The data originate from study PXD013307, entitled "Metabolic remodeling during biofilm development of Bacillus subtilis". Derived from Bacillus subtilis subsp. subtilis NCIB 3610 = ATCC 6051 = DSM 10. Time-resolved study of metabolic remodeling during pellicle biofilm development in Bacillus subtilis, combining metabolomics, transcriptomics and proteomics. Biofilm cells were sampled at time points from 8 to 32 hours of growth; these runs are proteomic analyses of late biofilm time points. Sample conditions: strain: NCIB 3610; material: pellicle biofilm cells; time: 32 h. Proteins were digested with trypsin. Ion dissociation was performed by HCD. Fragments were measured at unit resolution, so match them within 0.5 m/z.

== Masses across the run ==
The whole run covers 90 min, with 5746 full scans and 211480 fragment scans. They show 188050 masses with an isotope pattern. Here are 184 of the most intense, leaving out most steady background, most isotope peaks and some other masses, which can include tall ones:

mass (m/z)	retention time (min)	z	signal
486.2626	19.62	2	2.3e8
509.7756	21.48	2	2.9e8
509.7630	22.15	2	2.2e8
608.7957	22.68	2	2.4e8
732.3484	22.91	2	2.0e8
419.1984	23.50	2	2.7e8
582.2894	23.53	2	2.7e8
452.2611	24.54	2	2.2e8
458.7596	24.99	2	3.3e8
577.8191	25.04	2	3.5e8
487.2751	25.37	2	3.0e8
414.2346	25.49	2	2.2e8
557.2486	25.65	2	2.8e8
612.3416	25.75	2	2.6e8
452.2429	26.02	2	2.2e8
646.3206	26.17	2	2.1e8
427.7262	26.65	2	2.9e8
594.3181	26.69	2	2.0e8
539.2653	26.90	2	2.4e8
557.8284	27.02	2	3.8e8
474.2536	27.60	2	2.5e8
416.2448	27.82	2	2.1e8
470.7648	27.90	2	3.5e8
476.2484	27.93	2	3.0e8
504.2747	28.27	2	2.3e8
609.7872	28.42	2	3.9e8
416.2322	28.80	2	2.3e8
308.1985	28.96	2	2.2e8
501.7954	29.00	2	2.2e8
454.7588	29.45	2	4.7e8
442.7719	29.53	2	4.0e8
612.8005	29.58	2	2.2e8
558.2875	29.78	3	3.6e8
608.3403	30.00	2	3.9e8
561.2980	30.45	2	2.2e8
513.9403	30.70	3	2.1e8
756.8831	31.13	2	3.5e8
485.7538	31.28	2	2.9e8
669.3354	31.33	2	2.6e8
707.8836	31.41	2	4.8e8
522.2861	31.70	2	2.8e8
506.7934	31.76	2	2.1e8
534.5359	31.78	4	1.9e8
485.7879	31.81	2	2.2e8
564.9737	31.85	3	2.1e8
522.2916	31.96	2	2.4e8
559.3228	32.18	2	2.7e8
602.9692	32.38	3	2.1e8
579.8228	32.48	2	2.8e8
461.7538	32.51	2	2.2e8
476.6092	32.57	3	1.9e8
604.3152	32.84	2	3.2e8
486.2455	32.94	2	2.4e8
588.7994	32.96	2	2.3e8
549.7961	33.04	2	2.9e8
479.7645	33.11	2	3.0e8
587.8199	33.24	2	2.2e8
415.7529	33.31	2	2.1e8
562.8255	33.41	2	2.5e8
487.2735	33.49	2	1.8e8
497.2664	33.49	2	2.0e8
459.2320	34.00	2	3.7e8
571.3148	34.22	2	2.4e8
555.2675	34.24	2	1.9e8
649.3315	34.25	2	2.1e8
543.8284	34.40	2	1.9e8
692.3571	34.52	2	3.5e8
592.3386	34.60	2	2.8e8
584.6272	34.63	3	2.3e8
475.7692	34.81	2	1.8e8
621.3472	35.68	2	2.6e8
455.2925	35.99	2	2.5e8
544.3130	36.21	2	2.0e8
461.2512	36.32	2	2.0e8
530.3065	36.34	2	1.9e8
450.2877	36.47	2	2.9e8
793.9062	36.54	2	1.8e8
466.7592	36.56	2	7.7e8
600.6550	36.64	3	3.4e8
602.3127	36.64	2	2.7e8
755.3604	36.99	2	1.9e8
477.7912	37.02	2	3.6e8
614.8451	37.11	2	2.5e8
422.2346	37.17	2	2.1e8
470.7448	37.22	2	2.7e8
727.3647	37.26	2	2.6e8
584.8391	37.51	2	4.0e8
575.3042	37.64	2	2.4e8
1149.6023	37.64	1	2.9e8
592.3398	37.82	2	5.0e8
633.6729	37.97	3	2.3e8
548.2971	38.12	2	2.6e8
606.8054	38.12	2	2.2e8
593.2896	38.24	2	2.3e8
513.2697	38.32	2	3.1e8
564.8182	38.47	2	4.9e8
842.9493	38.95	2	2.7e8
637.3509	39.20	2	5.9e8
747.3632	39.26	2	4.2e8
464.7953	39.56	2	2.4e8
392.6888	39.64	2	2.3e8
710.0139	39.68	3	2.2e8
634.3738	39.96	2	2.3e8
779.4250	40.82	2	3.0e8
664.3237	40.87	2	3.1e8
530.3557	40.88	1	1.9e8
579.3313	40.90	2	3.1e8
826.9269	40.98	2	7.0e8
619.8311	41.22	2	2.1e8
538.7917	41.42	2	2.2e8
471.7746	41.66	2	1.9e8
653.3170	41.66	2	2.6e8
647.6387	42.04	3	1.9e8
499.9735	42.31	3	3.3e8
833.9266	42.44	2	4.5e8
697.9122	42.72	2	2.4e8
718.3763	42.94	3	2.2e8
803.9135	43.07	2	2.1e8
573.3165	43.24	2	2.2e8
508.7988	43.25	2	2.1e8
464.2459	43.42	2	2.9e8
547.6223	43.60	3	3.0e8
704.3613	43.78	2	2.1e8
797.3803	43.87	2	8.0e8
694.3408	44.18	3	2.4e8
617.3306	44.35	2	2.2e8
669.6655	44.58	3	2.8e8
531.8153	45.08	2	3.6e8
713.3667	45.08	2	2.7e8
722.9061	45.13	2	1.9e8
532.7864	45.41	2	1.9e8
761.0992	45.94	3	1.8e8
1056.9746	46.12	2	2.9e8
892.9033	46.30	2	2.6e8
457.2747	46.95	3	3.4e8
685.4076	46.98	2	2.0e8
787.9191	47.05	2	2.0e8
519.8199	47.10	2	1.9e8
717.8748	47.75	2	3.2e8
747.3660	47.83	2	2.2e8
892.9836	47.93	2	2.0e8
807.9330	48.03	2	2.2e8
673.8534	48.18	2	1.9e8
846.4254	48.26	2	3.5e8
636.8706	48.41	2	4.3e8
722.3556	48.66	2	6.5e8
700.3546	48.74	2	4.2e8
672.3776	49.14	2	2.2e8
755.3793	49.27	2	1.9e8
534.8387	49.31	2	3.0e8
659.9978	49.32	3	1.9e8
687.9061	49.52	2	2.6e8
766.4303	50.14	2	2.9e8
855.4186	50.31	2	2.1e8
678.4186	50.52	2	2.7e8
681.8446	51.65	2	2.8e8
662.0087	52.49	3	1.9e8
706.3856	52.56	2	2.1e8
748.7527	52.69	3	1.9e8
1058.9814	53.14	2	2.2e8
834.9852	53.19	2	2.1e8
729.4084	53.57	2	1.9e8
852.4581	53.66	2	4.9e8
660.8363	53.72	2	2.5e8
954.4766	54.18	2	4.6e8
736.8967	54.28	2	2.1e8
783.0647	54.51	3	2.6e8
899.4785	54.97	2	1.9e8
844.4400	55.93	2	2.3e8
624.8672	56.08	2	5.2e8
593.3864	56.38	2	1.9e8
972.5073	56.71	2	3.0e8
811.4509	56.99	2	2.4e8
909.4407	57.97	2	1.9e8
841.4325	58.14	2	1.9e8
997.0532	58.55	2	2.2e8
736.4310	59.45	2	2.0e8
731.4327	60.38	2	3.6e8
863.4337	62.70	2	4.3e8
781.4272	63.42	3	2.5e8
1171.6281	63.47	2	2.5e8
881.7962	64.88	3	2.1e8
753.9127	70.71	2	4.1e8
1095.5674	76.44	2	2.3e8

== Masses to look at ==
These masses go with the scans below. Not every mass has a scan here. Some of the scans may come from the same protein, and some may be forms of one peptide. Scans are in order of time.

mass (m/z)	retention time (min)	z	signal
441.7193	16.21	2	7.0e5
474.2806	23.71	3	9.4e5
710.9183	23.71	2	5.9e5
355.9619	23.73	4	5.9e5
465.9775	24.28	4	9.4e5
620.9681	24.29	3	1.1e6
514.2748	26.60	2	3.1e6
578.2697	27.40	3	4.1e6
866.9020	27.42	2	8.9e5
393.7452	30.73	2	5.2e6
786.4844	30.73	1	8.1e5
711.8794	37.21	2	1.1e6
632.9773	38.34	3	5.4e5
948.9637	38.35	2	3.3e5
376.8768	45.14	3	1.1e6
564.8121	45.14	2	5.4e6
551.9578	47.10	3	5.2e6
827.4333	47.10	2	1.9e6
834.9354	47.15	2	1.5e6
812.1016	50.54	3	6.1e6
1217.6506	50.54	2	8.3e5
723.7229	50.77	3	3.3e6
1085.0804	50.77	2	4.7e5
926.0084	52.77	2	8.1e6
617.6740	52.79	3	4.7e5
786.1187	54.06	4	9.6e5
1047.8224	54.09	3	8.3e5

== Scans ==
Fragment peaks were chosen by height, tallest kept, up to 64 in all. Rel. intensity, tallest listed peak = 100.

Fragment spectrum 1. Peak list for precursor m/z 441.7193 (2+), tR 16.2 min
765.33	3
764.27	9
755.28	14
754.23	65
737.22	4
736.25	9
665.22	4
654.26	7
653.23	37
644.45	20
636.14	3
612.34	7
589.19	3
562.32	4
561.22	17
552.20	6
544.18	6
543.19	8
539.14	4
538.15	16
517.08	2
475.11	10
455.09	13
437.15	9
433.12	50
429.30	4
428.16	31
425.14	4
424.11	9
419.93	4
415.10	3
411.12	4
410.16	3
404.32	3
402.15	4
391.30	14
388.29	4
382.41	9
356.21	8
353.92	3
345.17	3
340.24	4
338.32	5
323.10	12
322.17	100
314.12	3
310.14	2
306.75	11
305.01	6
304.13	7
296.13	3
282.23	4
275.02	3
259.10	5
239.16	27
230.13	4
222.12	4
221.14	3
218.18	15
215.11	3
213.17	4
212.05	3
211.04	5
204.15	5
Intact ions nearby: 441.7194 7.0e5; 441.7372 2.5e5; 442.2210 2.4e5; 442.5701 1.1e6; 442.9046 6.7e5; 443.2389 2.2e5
Assignments:
322.17	y2 +FR
437.15	y3 +D
538.15	y4 +T
653.23	y5 +D
754.23	y6 +T
230.13	b2 +KT
345.17	b3 +D
561.22	b5 +TD
304.13	y2-H2O
736.25	y6-H2O
213.17	b2-NH3
428.16	b4-H2O
543.19	b5-H2O
433.12	prec-H2O^2
429.30	b4-H2O M+1
539.14	y4 M+1
562.32	b5 M+1
654.26	y5 M+1
755.28	y6 M+1
Putative peptide: KTDTDFR (firm)
Source protein: Plipastatin synthase subunit E (ppsE, O31827)

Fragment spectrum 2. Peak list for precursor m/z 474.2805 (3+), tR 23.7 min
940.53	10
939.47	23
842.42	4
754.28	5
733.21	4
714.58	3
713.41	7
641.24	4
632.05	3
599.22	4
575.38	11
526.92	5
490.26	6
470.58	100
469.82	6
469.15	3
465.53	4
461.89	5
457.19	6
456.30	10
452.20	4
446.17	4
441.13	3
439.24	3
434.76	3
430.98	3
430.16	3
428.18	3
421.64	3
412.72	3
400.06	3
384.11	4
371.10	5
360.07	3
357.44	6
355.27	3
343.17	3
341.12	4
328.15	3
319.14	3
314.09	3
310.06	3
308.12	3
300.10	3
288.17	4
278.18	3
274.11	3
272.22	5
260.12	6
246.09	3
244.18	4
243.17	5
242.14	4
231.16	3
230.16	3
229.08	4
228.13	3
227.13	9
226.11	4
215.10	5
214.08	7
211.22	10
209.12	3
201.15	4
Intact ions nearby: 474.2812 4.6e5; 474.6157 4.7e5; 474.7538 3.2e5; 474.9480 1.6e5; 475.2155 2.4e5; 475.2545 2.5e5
Assignments:
713.41	y6
842.42	y7 +E
939.47	y8 +P
470.58	y8^2
575.38	y10^2 +PI
272.22	b3 +SAL
714.58	y6 M+1
940.53	y8 M+1
Putative peptide: SALPIPENKPAKR (firm)
Source protein: Plipastatin synthase subunit E (ppsE, O31827)

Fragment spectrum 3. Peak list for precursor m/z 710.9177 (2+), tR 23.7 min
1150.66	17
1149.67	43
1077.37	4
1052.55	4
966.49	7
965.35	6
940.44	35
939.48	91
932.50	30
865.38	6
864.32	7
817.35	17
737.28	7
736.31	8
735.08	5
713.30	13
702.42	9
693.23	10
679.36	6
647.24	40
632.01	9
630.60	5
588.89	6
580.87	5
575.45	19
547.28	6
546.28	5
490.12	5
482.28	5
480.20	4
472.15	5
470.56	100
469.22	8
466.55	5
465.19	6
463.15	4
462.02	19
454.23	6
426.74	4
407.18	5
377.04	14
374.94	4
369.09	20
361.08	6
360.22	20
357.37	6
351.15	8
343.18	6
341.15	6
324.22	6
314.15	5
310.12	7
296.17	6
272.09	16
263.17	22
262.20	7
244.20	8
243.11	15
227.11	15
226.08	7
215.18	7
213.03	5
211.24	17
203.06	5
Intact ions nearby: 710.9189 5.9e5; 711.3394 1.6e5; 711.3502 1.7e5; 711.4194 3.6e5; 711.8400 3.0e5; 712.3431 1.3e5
Same neutral mass as scan 2, at another charge and at about the same time. Recurring here: scan 2's b3, y6, y8, y8^2 and y10^2.
Assignments:
713.30	y6
939.48	y8 +PE
470.56	y8^2
1052.55	y9 +I
1149.67	y10 +P
575.45	y10^2
632.01	y11^2 +L
272.09	b3 +SAL
369.09	b4 +P
482.28	b5 +I
351.15	b4-H2O
932.50	b9-H2O
341.15	a4
940.44	y8 M+1
1150.66	y10 M+1
Putative peptide: SALPIPENKPAKR (good)
Source protein: Plipastatin synthase subunit E (ppsE, O31827)

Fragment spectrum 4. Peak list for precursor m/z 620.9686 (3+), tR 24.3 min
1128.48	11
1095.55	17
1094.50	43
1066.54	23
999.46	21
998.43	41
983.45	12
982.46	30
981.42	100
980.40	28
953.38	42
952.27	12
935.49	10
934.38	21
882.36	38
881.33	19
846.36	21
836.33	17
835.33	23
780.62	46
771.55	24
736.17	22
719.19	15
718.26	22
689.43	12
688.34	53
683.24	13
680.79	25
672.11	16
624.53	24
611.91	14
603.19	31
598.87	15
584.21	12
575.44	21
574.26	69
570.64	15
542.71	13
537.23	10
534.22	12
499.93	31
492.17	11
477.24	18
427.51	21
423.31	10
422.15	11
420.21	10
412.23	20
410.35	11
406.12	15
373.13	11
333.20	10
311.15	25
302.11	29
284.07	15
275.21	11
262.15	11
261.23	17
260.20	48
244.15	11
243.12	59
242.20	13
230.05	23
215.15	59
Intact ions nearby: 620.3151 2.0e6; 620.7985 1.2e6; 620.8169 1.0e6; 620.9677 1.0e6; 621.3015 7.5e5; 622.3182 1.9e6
Assignments:
275.21	y2 +KK
412.23	y3 +H
584.21	y5 +GD
683.24	y6 +V
846.36	y7 +Y
492.17	y8^2 +H
542.71	y9^2 +T
624.53	y10^2 +Y
680.79	y11^2 +L
780.62	y13^2 +AQ
302.11	b3 +DGE
373.13	b4 +A
284.07	b3-H2O
Putative peptide: DGEAQLYTHYVGDHKK (firm)
Source protein: Plipastatin synthase subunit E (ppsE, O31827)

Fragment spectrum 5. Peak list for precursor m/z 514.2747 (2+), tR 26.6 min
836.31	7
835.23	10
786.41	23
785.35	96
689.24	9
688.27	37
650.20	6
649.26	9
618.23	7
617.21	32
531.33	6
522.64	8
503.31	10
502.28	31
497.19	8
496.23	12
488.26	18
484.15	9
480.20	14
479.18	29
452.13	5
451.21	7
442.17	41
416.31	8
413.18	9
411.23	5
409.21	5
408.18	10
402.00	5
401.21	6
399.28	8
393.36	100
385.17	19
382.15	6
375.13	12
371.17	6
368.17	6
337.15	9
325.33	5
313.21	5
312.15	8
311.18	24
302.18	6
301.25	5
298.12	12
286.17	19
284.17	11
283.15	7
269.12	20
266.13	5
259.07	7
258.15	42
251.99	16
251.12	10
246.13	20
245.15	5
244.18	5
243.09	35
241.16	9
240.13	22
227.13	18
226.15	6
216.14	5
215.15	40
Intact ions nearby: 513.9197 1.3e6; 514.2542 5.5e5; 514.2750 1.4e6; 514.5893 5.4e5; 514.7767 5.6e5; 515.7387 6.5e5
Assignments:
246.13	y2 +AR
375.13	y3 +E
488.26	y4 +I
617.21	y5 +E
688.27	y6 +A
785.35	y7 +P
393.36	y7^2
243.09	b2 +IE
411.23	b4 +PA
215.15	a2
618.23	y5 M+1
689.24	y6 M+1
786.41	y7 M+1
Putative peptide: IEPAEIEAR (firm)
Source protein: Plipastatin synthase subunit E (ppsE, O31827)

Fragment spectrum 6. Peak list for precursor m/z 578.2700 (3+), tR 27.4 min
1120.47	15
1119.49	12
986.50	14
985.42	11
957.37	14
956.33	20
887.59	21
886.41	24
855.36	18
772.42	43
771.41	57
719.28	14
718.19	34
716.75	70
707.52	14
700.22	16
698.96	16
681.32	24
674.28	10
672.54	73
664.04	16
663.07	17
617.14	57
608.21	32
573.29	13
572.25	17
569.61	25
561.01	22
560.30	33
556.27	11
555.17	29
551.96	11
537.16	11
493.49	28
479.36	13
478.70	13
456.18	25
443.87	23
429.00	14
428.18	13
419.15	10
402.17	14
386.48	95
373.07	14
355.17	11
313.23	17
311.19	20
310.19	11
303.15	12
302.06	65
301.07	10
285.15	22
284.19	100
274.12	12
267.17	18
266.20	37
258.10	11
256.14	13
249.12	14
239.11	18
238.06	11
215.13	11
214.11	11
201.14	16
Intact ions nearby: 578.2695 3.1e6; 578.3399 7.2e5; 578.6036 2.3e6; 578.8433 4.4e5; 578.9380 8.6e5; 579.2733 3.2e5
Compared with scan 4, the neutral mass is about 128.10 Da lighter. Shared peaks include scan 4's b3 and b4. Moved by the same mass, divided by the ion's charge: scan 4's y3 to 284.19 (y2 here), y5 to 456.18 (y4 here), y6 to 555.17 (y5 here), y7 to 718.19 (y6 here), y8^2 to 428.18 (y7^2 here).
Assignments:
284.19	y2 +HK
456.18	y4 +GD
555.17	y5 +V
718.19	y6 +Y
855.36	y7 +H
428.18	y7^2
956.33	y8 +T
478.70	y8^2
1119.49	y9 +Y
560.30	y9^2
617.14	y10^2 +L
716.75	y12^2 +AQ
302.06	b3 +DGE
373.07	b4 +A
266.20	y2-H2O
537.16	y5-H2O
700.22	y6-H2O
274.12	a3
572.25	prec-H2O^3
556.27	y5 M+1
719.28	y6 M+1
957.37	y8 M+1
Putative peptide: DGEAQLYTHYVGDHK (firm)
Source protein: Plipastatin synthase subunit E (ppsE, O31827)

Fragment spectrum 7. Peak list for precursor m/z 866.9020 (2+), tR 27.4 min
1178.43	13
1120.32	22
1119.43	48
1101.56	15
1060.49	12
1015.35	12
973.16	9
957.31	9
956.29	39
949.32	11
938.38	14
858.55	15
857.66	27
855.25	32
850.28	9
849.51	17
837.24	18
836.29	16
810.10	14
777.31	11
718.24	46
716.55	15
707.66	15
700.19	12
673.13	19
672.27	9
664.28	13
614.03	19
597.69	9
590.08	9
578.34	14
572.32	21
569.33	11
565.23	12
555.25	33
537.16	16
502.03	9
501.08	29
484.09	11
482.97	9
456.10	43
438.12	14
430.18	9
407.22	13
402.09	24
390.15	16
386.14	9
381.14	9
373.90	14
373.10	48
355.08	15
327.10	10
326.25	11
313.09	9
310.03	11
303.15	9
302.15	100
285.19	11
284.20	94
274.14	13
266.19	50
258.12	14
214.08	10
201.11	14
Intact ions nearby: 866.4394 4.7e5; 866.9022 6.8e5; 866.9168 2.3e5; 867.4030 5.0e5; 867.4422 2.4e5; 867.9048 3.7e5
Same neutral mass as scan 6, in a different charge state and at about the same time. Shared peaks include that scan's b4, y2, y4, y5, y6, y7, y8 and y9.
Assignments:
284.20	y2 +HK
456.10	y4 +GD
555.25	y5 +V
718.24	y6 +Y
855.25	y7 +H
956.29	y8 +T
1119.43	y9 +Y
302.15	b3 +DGE
373.10	b4 +A
501.08	b5 +Q
614.03	b6 +L
777.31	b7 +Y
1015.35	b9 +TH
1178.43	b10 +Y
266.19	y2-H2O
381.14	y3-H2O
438.12	y4-H2O
537.16	y5-H2O
700.19	y6-H2O
938.38	y8-H2O
355.08	b4-H2O
482.97	b5-H2O
484.09	b5-NH3
274.14	a3
857.66	prec-H2O^2
502.03	b5 M+1
957.31	y8 M+1
1120.32	y9 M+1
Putative peptide: DGEAQLYTHYVGDHK (firm)
Source protein: Plipastatin synthase subunit E (ppsE, O31827)

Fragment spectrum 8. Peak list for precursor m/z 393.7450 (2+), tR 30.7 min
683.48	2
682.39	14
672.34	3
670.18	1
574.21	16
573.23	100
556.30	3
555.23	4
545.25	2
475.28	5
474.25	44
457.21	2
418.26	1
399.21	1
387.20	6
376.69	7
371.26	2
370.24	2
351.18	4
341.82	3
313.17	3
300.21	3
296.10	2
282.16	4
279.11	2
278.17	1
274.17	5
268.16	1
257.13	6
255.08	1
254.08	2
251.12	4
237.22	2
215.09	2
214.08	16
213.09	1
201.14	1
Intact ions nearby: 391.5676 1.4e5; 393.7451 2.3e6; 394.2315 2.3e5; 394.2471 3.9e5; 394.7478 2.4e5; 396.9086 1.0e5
Assignments:
274.17	y2 +VR
387.20	y3 +L
474.25	y4 +S
573.23	y5 +V
672.34	y6 +V
214.08	b2 +NV
313.17	b3 +V
257.13	y2-NH3
370.24	y3-NH3
555.23	y5-H2O
475.28	y4 M+1
574.21	y5 M+1
Putative peptide: NVVSLVR (firm)
Source protein: Plipastatin synthase subunit E (ppsE, O31827)

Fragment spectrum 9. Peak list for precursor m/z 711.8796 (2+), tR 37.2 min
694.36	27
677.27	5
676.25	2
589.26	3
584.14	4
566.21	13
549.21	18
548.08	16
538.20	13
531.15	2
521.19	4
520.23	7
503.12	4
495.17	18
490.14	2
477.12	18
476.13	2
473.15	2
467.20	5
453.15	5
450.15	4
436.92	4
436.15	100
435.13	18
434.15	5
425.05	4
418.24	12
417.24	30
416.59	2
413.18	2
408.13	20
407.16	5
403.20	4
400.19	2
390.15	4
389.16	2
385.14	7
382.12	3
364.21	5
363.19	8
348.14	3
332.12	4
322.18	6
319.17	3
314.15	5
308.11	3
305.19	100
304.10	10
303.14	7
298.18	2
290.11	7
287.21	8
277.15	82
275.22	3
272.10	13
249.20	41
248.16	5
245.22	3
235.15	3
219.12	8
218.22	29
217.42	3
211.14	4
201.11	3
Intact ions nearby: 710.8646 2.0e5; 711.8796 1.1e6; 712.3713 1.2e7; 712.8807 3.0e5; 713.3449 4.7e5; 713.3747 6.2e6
Assignments:
248.16	y2 +TK
363.19	y3 +D
476.13	y4 +L
589.26	y5 +I
211.14	b2 +PI
298.18	b3 +S
Putative peptide: PISNSTAYILDTK (tentative)
Source protein: Plipastatin synthase subunit E (ppsE, O31827), if the peptide is right

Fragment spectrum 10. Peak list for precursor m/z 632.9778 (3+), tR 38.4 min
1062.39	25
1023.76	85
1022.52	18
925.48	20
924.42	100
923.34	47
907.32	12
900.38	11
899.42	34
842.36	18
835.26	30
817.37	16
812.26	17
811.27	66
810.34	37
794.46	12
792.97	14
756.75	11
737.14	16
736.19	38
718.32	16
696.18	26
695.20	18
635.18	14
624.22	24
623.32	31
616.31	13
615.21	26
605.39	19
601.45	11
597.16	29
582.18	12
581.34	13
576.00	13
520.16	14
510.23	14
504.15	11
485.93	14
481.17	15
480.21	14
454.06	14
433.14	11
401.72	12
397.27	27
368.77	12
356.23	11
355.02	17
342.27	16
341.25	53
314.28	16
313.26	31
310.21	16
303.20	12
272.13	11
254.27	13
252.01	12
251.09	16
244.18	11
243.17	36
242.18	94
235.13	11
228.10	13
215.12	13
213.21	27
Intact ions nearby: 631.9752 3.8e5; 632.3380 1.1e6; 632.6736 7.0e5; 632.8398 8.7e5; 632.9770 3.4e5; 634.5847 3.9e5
Assignments:
310.21	y2 +YK
397.27	y3 +S
510.23	y4 +I
597.16	y5 +S
842.36	y7 +NM
899.42	y8 +G
1062.39	y9 +Y
581.34	y10^2 +V
623.32	b6
736.19	b7 +L
368.77	b7^2
835.26	b8 +V
794.46	b15^2
433.14	b4-H2O
718.32	b7-H2O
737.14	b7 M+1
900.38	y8 M+1
Putative peptide: TPDHTALVYGNMSISYK (firm)
Source protein: Plipastatin synthase subunit E (ppsE, O31827)

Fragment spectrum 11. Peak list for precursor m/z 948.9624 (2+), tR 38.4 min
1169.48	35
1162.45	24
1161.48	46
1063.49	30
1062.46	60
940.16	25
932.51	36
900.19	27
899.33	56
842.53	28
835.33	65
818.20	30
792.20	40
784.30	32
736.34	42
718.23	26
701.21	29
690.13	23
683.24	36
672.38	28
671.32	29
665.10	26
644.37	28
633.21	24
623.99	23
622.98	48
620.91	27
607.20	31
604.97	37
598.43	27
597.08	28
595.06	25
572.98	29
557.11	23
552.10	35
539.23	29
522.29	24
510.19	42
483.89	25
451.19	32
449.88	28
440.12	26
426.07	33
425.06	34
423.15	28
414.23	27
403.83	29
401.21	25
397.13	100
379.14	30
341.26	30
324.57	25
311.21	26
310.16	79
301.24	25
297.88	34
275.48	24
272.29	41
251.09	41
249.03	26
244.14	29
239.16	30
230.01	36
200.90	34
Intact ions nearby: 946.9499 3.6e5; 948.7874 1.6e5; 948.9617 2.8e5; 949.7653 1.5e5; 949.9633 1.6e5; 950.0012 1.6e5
The same neutral mass as scan 10, in a different charge state and at about the same time. The peaks in common include scan 10's b7, b8, y2, y3, y4, y8 and y9.
Assignments:
310.16	y2 +YK
397.13	y3 +S
510.19	y4 +I
899.33	y8
1062.46	y9 +Y
1161.48	y10 +V
451.19	b4
552.10	b5 +T
736.34	b7 +AL
835.33	b8 +V
1169.48	b11 +YGN
718.23	b7-H2O
423.15	a4
940.16	prec-H2O^2
900.19	y8 M+1
1063.49	y9 M+1
1162.45	y10 M+1
Putative peptide: TPDHTALVYGNMSISYK (firm)
Source protein: Plipastatin synthase subunit E (ppsE, O31827)

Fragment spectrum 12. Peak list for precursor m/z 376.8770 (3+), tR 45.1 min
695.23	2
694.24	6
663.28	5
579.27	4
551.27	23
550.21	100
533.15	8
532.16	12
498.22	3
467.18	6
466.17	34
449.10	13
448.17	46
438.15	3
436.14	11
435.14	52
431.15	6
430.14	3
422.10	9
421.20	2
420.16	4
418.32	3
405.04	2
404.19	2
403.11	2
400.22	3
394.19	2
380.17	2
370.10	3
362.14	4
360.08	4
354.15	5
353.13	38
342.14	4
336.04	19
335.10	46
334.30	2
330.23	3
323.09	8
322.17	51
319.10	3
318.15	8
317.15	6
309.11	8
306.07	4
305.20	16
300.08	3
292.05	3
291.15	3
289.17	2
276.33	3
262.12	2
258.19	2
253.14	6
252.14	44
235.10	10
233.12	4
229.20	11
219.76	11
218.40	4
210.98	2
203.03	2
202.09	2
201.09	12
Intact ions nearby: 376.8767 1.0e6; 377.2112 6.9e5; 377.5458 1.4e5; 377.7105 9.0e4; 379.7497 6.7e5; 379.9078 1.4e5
Assignments:
322.17	y2 +FR
435.14	y3 +L
550.21	y4 +D
663.28	y5 +I
252.14	b2 +NH
353.13	b3 +T
466.17	b4 +I
579.27	b5 +I
694.24	b6 +D
235.10	b2-NH3
335.10	b3-H2O
448.17	b4-H2O
354.15	b3 M+1
436.14	y3 M+1
449.10	b4-H2O M+1
467.18	b4 M+1
551.27	y4 M+1
695.23	b6 M+1
Putative peptide: NHTIIDLFR (firm)
Source protein: Plipastatin synthase subunit E (ppsE, O31827)

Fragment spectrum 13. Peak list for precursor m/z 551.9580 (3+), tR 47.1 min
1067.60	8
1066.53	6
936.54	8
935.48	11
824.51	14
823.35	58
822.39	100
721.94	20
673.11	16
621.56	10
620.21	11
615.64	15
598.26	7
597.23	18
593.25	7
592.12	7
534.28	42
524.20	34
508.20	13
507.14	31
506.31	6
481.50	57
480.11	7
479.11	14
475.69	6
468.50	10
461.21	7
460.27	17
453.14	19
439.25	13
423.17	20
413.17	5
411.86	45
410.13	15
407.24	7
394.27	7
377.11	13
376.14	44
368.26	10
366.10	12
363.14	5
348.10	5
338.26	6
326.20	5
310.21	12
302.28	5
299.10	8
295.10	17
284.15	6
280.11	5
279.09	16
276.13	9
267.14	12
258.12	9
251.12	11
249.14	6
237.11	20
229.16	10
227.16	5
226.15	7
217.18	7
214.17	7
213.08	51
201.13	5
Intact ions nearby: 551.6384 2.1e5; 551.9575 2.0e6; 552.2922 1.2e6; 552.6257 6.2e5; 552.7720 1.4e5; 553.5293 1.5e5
Assignments:
460.27	y3 +WVR
597.23	y4 +H
299.10	y4^2
363.14	y5^2 +Q
822.39	y6 +P
411.86	y6^2
935.48	y7 +I
468.50	y7^2
1066.53	y8 +M
534.28	y8^2
615.64	y9^2 +Y
673.11	y10^2 +D
481.50	y11^3 +P
213.08	b2 +VL
310.21	b3 +P
407.24	b4-H2O
598.26	y4 M+1
823.35	y6 M+1
936.54	y7 M+1
Putative peptide: VLPDYMIPQHWVR (firm)
Source protein: Plipastatin synthase subunit E (ppsE, O31827)

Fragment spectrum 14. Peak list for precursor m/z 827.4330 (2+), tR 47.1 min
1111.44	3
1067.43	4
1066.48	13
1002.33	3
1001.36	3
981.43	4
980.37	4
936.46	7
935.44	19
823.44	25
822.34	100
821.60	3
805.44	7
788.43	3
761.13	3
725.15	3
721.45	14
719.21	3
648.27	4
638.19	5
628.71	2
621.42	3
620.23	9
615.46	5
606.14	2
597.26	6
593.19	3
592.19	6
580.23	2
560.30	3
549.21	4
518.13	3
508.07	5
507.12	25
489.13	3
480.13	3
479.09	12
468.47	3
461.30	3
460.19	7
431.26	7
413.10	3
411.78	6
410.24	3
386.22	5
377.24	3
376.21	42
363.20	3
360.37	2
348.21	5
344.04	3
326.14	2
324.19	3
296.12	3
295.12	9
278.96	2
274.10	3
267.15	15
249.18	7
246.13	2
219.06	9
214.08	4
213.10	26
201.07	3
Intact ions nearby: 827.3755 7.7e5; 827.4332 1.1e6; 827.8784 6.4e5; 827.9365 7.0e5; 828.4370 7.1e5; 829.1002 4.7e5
Same neutral mass as scan 13, in a different charge state and at about the same time. Recurring here: scan 13's b2, y3, y4, y6, y7 and y8.
Assignments:
274.10	y2 +VR
460.19	y3 +W
597.26	y4 +H
822.34	y6 +PQ
935.44	y7 +I
1066.48	y8 +M
721.45	y11^2 +PDY
213.10	b2 +VL
719.21	b6
580.23	y4-NH3
805.44	y6-NH3
560.30	a5
461.30	y3 M+1
823.44	y6 M+1
936.46	y7 M+1
1067.43	y8 M+1
Putative peptide: VLPDYMIPQHWVR (firm)
Source protein: Plipastatin synthase subunit E (ppsE, O31827)

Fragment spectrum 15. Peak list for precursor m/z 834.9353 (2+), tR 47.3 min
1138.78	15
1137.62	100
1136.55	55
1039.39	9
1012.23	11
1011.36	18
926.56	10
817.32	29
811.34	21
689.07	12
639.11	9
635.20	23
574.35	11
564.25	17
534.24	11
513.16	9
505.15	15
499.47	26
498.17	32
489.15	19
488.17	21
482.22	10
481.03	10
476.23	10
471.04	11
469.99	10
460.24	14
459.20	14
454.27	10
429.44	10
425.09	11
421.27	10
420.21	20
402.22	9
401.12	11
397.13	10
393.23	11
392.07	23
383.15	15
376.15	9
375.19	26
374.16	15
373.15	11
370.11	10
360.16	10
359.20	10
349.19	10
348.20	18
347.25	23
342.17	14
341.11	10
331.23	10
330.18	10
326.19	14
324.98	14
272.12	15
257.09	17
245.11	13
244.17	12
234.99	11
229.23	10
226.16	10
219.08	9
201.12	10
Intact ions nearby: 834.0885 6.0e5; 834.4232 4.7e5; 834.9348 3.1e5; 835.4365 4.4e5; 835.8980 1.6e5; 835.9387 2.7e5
Assignments:
401.12	y3 +PER
498.17	y4 +P
811.34	y7 +AEL
926.56	y8 +D
1039.39	y9 +L
1136.55	y10 +P
257.09	b4
420.21	b5 +Y
383.15	y3-H2O
392.07	a5
505.15	a6
Putative peptide: AGGAYLPLDAELPPER (firm)
Source protein: Plipastatin synthase subunit E (ppsE, O31827)

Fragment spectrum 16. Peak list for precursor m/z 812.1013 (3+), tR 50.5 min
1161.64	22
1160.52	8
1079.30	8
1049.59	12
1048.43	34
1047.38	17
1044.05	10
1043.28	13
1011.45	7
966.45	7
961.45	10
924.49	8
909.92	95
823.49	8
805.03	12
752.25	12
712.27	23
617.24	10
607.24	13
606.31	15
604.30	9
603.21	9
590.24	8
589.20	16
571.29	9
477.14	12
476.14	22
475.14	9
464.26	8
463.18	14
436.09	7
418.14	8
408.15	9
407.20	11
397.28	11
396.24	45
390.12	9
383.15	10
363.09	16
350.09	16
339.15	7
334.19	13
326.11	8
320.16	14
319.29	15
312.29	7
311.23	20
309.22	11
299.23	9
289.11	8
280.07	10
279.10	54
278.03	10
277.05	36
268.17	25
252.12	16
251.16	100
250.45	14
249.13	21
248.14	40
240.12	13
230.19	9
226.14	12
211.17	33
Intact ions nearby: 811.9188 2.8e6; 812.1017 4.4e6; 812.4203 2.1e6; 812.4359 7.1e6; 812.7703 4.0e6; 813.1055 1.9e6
Assignments:
248.14	y2 +TK
363.09	y3 +D
476.14	y4 +L
589.20	y5 +I
752.25	y6 +Y
823.49	y7 +A
924.49	y8 +T
1011.45	y9 +S
909.92	y17^2
966.45	y18^2 +I
1043.28	y20^2 +GP
1160.52	y22^2 +YA
279.10	b2 +DY
350.09	b3 +A
407.20	b4 +G
617.24	b6 +PI
571.29	y5-H2O
251.16	a2
712.27	b14^2 or y13^2
590.24	y5 M+1
Putative peptide: DYAGPIPIGKPISNSTAYILDTK (firm)
Source protein: Plipastatin synthase subunit E (ppsE, O31827)

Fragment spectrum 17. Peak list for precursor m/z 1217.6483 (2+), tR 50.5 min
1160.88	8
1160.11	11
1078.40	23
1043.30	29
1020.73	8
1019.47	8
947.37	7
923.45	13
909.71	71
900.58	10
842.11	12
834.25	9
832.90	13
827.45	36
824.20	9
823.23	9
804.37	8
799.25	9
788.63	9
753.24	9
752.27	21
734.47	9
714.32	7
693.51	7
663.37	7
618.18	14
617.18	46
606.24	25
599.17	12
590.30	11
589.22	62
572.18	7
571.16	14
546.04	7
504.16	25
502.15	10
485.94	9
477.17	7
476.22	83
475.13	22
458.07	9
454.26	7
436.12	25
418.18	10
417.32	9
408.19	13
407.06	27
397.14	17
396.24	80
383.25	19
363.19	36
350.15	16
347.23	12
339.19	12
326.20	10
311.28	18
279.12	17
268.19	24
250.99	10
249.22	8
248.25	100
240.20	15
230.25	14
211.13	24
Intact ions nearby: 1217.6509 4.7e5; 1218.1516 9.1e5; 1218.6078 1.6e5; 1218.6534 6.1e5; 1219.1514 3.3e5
Same neutral mass as scan 16, in a different charge state and at about the same time. Recurring here: that scan's y3, y4, y5, y6, y7, y17^2, y20^2 and y22^2.
Assignments:
248.25	y2 +TK
363.19	y3 +D
476.22	y4 +L
589.22	y5 +I
752.27	y6 +Y
823.23	y7 +A
663.37	y12^2
804.37	y15^2 +GKP
909.71	y17^2 +PI
1043.30	y20^2 +GPI
1160.11	y22^2 +YA
279.12	b2 +DY
350.15	b3 +A
407.06	b4 +G
504.16	b5 +P
617.18	b6 +I
714.32	b7 +P
827.45	b8 +I
599.17	b6-H2O
250.99	a2
799.25	a8
477.17	y4 M+1
590.30	y5 M+1
618.18	b6 M+1
753.24	y6 M+1
Putative peptide: DYAGPIPIGKPISNSTAYILDTK (firm)
Source protein: Plipastatin synthase subunit E (ppsE, O31827)

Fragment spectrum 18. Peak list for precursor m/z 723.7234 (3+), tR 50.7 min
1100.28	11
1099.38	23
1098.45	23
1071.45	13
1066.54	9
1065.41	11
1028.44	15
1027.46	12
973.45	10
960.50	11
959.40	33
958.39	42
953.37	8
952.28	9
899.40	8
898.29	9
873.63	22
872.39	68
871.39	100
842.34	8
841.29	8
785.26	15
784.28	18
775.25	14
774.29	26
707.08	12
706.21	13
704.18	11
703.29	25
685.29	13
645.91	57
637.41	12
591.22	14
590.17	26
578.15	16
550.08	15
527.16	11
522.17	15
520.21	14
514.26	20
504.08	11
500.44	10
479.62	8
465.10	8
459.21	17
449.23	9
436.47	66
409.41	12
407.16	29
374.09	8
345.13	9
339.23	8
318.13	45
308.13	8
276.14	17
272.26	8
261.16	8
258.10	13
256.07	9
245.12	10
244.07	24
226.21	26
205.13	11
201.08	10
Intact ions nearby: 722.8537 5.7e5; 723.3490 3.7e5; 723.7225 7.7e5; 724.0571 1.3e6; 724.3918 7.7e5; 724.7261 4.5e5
Assignments:
345.13	y3 +AVR
459.21	y4 +N
590.17	y5 +M
703.29	y6 +L
774.29	y7 +A
871.39	y8 +P
436.47	y8^2
958.39	y9 +S
479.62	y9^2
1071.45	y10 +L
308.13	b3 +GLH
205.13	b4^2 +T
522.17	b5 +L
685.29	b6 +Y
784.28	b7 +V
841.29	b8 +G
898.29	b9 +G
1027.46	b10 +E
514.26	b10^2
1098.45	b11 +A
256.07	y2-H2O
704.18	y6 M+1
775.25	y7 M+1
872.39	y8 M+1
959.40	y9 M+1
Putative peptide: GLHTLYVGGEALSPALMNAVR (firm)
Source protein: Plipastatin synthase subunit E (ppsE, O31827)

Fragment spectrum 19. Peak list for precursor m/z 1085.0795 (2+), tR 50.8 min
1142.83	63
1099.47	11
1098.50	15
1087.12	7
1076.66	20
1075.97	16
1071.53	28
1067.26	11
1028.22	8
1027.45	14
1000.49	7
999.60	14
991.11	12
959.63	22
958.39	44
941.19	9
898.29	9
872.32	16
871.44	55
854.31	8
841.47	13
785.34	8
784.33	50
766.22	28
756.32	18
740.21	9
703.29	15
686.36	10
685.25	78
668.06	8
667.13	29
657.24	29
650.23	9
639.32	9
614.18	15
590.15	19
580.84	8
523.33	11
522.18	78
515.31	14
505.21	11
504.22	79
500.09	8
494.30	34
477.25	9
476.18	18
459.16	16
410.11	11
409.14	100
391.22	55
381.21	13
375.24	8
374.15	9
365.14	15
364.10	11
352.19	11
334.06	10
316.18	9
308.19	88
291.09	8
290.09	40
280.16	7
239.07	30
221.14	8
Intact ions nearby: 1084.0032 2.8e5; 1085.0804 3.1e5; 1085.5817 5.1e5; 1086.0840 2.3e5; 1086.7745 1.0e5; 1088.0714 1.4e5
Same neutral mass as scan 18, in a different charge state and at about the same time. The peaks in common include scan 18's b10, b11, y4, y5, y6, y8, y9 and y10.
Assignments:
459.16	y4
590.15	y5 +M
703.29	y6 +L
871.44	y8 +PA
958.39	y9 +S
1071.53	y10 +L
308.19	b3 +GLH
409.14	b4 +T
522.18	b5 +L
685.25	b6 +Y
784.33	b7 +V
841.47	b8 +G
898.29	b9 +G
1027.45	b10 +E
1098.50	b11 +A
854.31	y8-NH3
290.09	b3-H2O
504.22	b5-H2O
280.16	a3
381.21	a4
657.24	a6
756.32	a7 or y7-H2O
1075.97	prec-H2O^2
410.11	b4 M+1
505.21	b5-H2O M+1
523.33	b5 M+1
686.36	b6 M+1
785.34	b7 M+1
872.32	y8 M+1
1099.47	b11 M+1
Putative peptide: GLHTLYVGGEALSPALMNAVR (firm)
Source protein: Plipastatin synthase subunit E (ppsE, O31827)

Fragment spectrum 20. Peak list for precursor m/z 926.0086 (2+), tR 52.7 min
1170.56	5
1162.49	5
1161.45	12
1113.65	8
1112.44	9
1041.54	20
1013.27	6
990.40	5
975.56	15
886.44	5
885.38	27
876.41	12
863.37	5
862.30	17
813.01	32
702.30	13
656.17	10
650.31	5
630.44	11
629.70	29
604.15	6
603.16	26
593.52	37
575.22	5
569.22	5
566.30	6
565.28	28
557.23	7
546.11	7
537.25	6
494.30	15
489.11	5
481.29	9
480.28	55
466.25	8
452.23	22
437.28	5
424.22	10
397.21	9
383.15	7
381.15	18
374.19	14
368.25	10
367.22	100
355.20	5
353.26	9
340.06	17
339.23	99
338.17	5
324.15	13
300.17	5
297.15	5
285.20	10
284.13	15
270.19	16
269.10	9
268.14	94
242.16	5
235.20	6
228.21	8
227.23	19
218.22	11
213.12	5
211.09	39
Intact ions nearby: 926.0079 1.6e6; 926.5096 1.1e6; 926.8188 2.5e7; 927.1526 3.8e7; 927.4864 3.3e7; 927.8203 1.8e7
Assignments:
218.22	y2 +AK
374.19	y4 +GV
489.11	y5 +D
546.11	y6 +G
603.16	y7 +G
702.30	y8 +V
862.30	y9 +C(+57.02)
975.56	y10 +L
1161.45	y12 +GE
629.70	y13^2 +P
813.01	y17^2
227.23	b2 +LL
324.15	b3 +P
437.28	b4 +I
494.30	b5 +G
593.52	b6 +V
876.41	b9 +PGE
300.17	y3-NH3
466.25	a5
565.28	a6
604.15	y7 M+1
863.37	y9 M+1
1162.49	y12 M+1
Putative peptide: LLPIGVPGELC(+57.02)VGGDGVAK (firm)
Source protein: Plipastatin synthase subunit E (ppsE, O31827)

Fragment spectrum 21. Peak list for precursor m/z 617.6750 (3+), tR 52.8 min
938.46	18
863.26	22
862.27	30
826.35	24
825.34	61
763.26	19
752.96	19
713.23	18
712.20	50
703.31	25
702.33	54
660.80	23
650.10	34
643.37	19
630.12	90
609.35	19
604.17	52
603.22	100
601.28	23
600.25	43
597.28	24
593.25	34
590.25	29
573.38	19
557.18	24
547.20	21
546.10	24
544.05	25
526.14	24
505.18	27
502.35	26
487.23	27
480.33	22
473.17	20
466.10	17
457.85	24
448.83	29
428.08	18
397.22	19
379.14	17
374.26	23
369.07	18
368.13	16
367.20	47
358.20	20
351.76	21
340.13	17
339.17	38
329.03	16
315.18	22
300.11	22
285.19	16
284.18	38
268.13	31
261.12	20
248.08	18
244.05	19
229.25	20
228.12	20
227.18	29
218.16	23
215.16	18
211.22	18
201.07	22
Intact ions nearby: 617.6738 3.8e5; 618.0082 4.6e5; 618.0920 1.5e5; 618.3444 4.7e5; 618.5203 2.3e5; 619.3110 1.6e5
Same neutral mass as scan 20, at another charge and at about the same time. Shared peaks include scan 20's b6, y2, y4, y6, y7, y8, y9 and y13^2.
Assignments:
218.16	y2 +AK
374.26	y4 +GV
546.10	y6 +GD
603.22	y7 +G
702.33	y8 +V
351.76	y8^2
862.27	y9 +C(+57.02)
630.12	y13^2
227.18	b2 +LL
593.25	b6
201.07	y2-NH3
300.11	y3-NH3
604.17	y7 M+1
703.31	y8 M+1
Putative peptide: LLPIGVPGELC(+57.02)VGGDGVAK (good)
Source protein: Plipastatin synthase subunit E (ppsE, O31827)

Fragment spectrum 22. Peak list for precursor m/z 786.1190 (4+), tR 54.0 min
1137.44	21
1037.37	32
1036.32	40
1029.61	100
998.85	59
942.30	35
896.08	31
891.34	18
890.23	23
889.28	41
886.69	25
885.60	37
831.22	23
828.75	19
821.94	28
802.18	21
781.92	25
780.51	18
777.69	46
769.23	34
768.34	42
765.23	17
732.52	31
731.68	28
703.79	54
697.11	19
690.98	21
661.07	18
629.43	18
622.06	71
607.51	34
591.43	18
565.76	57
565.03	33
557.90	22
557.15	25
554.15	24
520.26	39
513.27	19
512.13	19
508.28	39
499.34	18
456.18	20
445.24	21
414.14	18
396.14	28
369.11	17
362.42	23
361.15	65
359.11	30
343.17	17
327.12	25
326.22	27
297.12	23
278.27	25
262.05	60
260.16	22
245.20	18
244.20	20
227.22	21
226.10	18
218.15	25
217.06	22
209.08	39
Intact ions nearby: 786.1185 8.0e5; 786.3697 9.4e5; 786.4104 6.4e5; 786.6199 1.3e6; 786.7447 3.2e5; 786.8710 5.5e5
Assignments:
554.15	y4
802.18	y6 +TF
889.28	y7 +S
445.24	y7^2
1036.32	y8 +F
1137.44	y9 +T
209.08	b2 +HA
369.11	b3 +C(+57.02)
765.23	b7
508.28	b9^2 +LH
565.03	b10^2 +N
622.06	b11^2 +I
731.68	b13^2 +YG
780.51	b14^2 +P
821.94	b15-H2O^2
831.22	b15^2 or y14-H2O^2
890.23	y7 M+1
1037.37	y8 M+1
Putative peptide: HAC(+57.02)PDLALHNIYGPTENTTFSTFFEMK (firm)
Source protein: Plipastatin synthase subunit E (ppsE, O31827)

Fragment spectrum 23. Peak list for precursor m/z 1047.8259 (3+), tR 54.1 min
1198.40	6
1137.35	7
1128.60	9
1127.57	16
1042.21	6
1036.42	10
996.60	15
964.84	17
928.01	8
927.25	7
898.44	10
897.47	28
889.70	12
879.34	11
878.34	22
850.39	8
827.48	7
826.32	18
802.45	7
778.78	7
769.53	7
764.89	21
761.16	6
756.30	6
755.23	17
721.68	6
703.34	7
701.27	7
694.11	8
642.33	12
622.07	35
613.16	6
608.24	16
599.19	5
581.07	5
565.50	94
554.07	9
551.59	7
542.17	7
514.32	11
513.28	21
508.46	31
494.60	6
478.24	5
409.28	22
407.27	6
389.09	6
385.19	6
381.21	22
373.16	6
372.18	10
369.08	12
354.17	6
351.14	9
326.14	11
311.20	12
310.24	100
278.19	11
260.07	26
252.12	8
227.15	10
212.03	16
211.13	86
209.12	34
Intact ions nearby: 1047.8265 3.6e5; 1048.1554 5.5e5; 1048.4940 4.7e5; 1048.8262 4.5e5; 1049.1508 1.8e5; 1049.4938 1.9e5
The same neutral mass as scan 22, at another charge and at about the same time. Shared peaks include that scan's b3, b9^2, b10^2, b11^2, y4, y6, y8 and y9.
Assignments:
278.19	y2 +MK
407.27	y3 +E
554.07	y4 +F
701.27	y5 +F
802.45	y6 +T
1036.42	y8 +FS
1137.35	y9 +T
209.12	b2 +HA
369.08	b3 +C(+57.02)
581.07	b5 +PD
694.11	b6 +L
878.34	b8 +AL
508.46	b9^2 +H
565.50	b10^2 +N
622.07	b11^2 +I
703.34	b12^2 +Y
260.07	y2-H2O
389.09	y3-H2O
850.39	a8
351.14	b3-H2O or y5^2
879.34	b8 M+1
Putative peptide: HAC(+57.02)PDLALHNIYGPTENTTFSTFFEMK (firm)
Source protein: Plipastatin synthase subunit E (ppsE, O31827)

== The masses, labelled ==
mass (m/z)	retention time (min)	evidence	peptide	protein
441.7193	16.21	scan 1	KTDTDFR	ppsE
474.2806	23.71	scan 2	SALPIPENKPAKR	ppsE
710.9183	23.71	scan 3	SALPIPENKPAKR	ppsE
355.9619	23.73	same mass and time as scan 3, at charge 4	SALPIPENKPAKR	ppsE
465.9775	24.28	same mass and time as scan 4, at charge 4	DGEAQLYTHYVGDHKK	ppsE
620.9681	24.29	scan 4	DGEAQLYTHYVGDHKK	ppsE
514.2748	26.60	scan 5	IEPAEIEAR	ppsE
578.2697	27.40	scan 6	DGEAQLYTHYVGDHK	ppsE
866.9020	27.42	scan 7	DGEAQLYTHYVGDHK	ppsE
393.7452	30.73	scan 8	NVVSLVR	ppsE
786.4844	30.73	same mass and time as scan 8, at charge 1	NVVSLVR	ppsE
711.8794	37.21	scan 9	PISNSTAYILDTK (only a guess)	ppsE, if the peptide is right
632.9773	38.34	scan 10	TPDHTALVYGNMSISYK	ppsE
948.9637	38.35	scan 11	TPDHTALVYGNMSISYK	ppsE
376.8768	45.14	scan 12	NHTIIDLFR	ppsE
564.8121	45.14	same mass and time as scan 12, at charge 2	NHTIIDLFR	ppsE
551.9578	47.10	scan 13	VLPDYMIPQHWVR	ppsE
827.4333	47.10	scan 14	VLPDYMIPQHWVR	ppsE
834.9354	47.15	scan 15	AGGAYLPLDAELPPER	ppsE
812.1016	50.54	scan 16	DYAGPIPIGKPISNSTAYILDTK	ppsE
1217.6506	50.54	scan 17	DYAGPIPIGKPISNSTAYILDTK	ppsE
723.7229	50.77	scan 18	GLHTLYVGGEALSPALMNAVR	ppsE
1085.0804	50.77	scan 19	GLHTLYVGGEALSPALMNAVR	ppsE
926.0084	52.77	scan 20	LLPIGVPGELC(+57.02)VGGDGVAK	ppsE
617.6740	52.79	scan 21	LLPIGVPGELC(+57.02)VGGDGVAK	ppsE
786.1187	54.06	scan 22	HAC(+57.02)PDLALHNIYGPTENTTFSTFFEMK	ppsE
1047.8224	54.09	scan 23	HAC(+57.02)PDLALHNIYGPTENTTFSTFFEMK	ppsE

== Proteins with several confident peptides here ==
- Scans 1, 2, 3, 4, 5, 6, 7, 8, 10, 11, 12, 13, 14, 15, 16, 17, 18, 19, 20, 21, 22 and 23: 14 peptides of Plipastatin synthase subunit E (ppsE, O31827). These scans cover residues 475-483, 489-505, 549-564, 640-646, 730-777, 779-801, 804-822, 878-886, 904-925, 931-943 and 958-970 of its 1279 residues. Scan 9 may belong here too.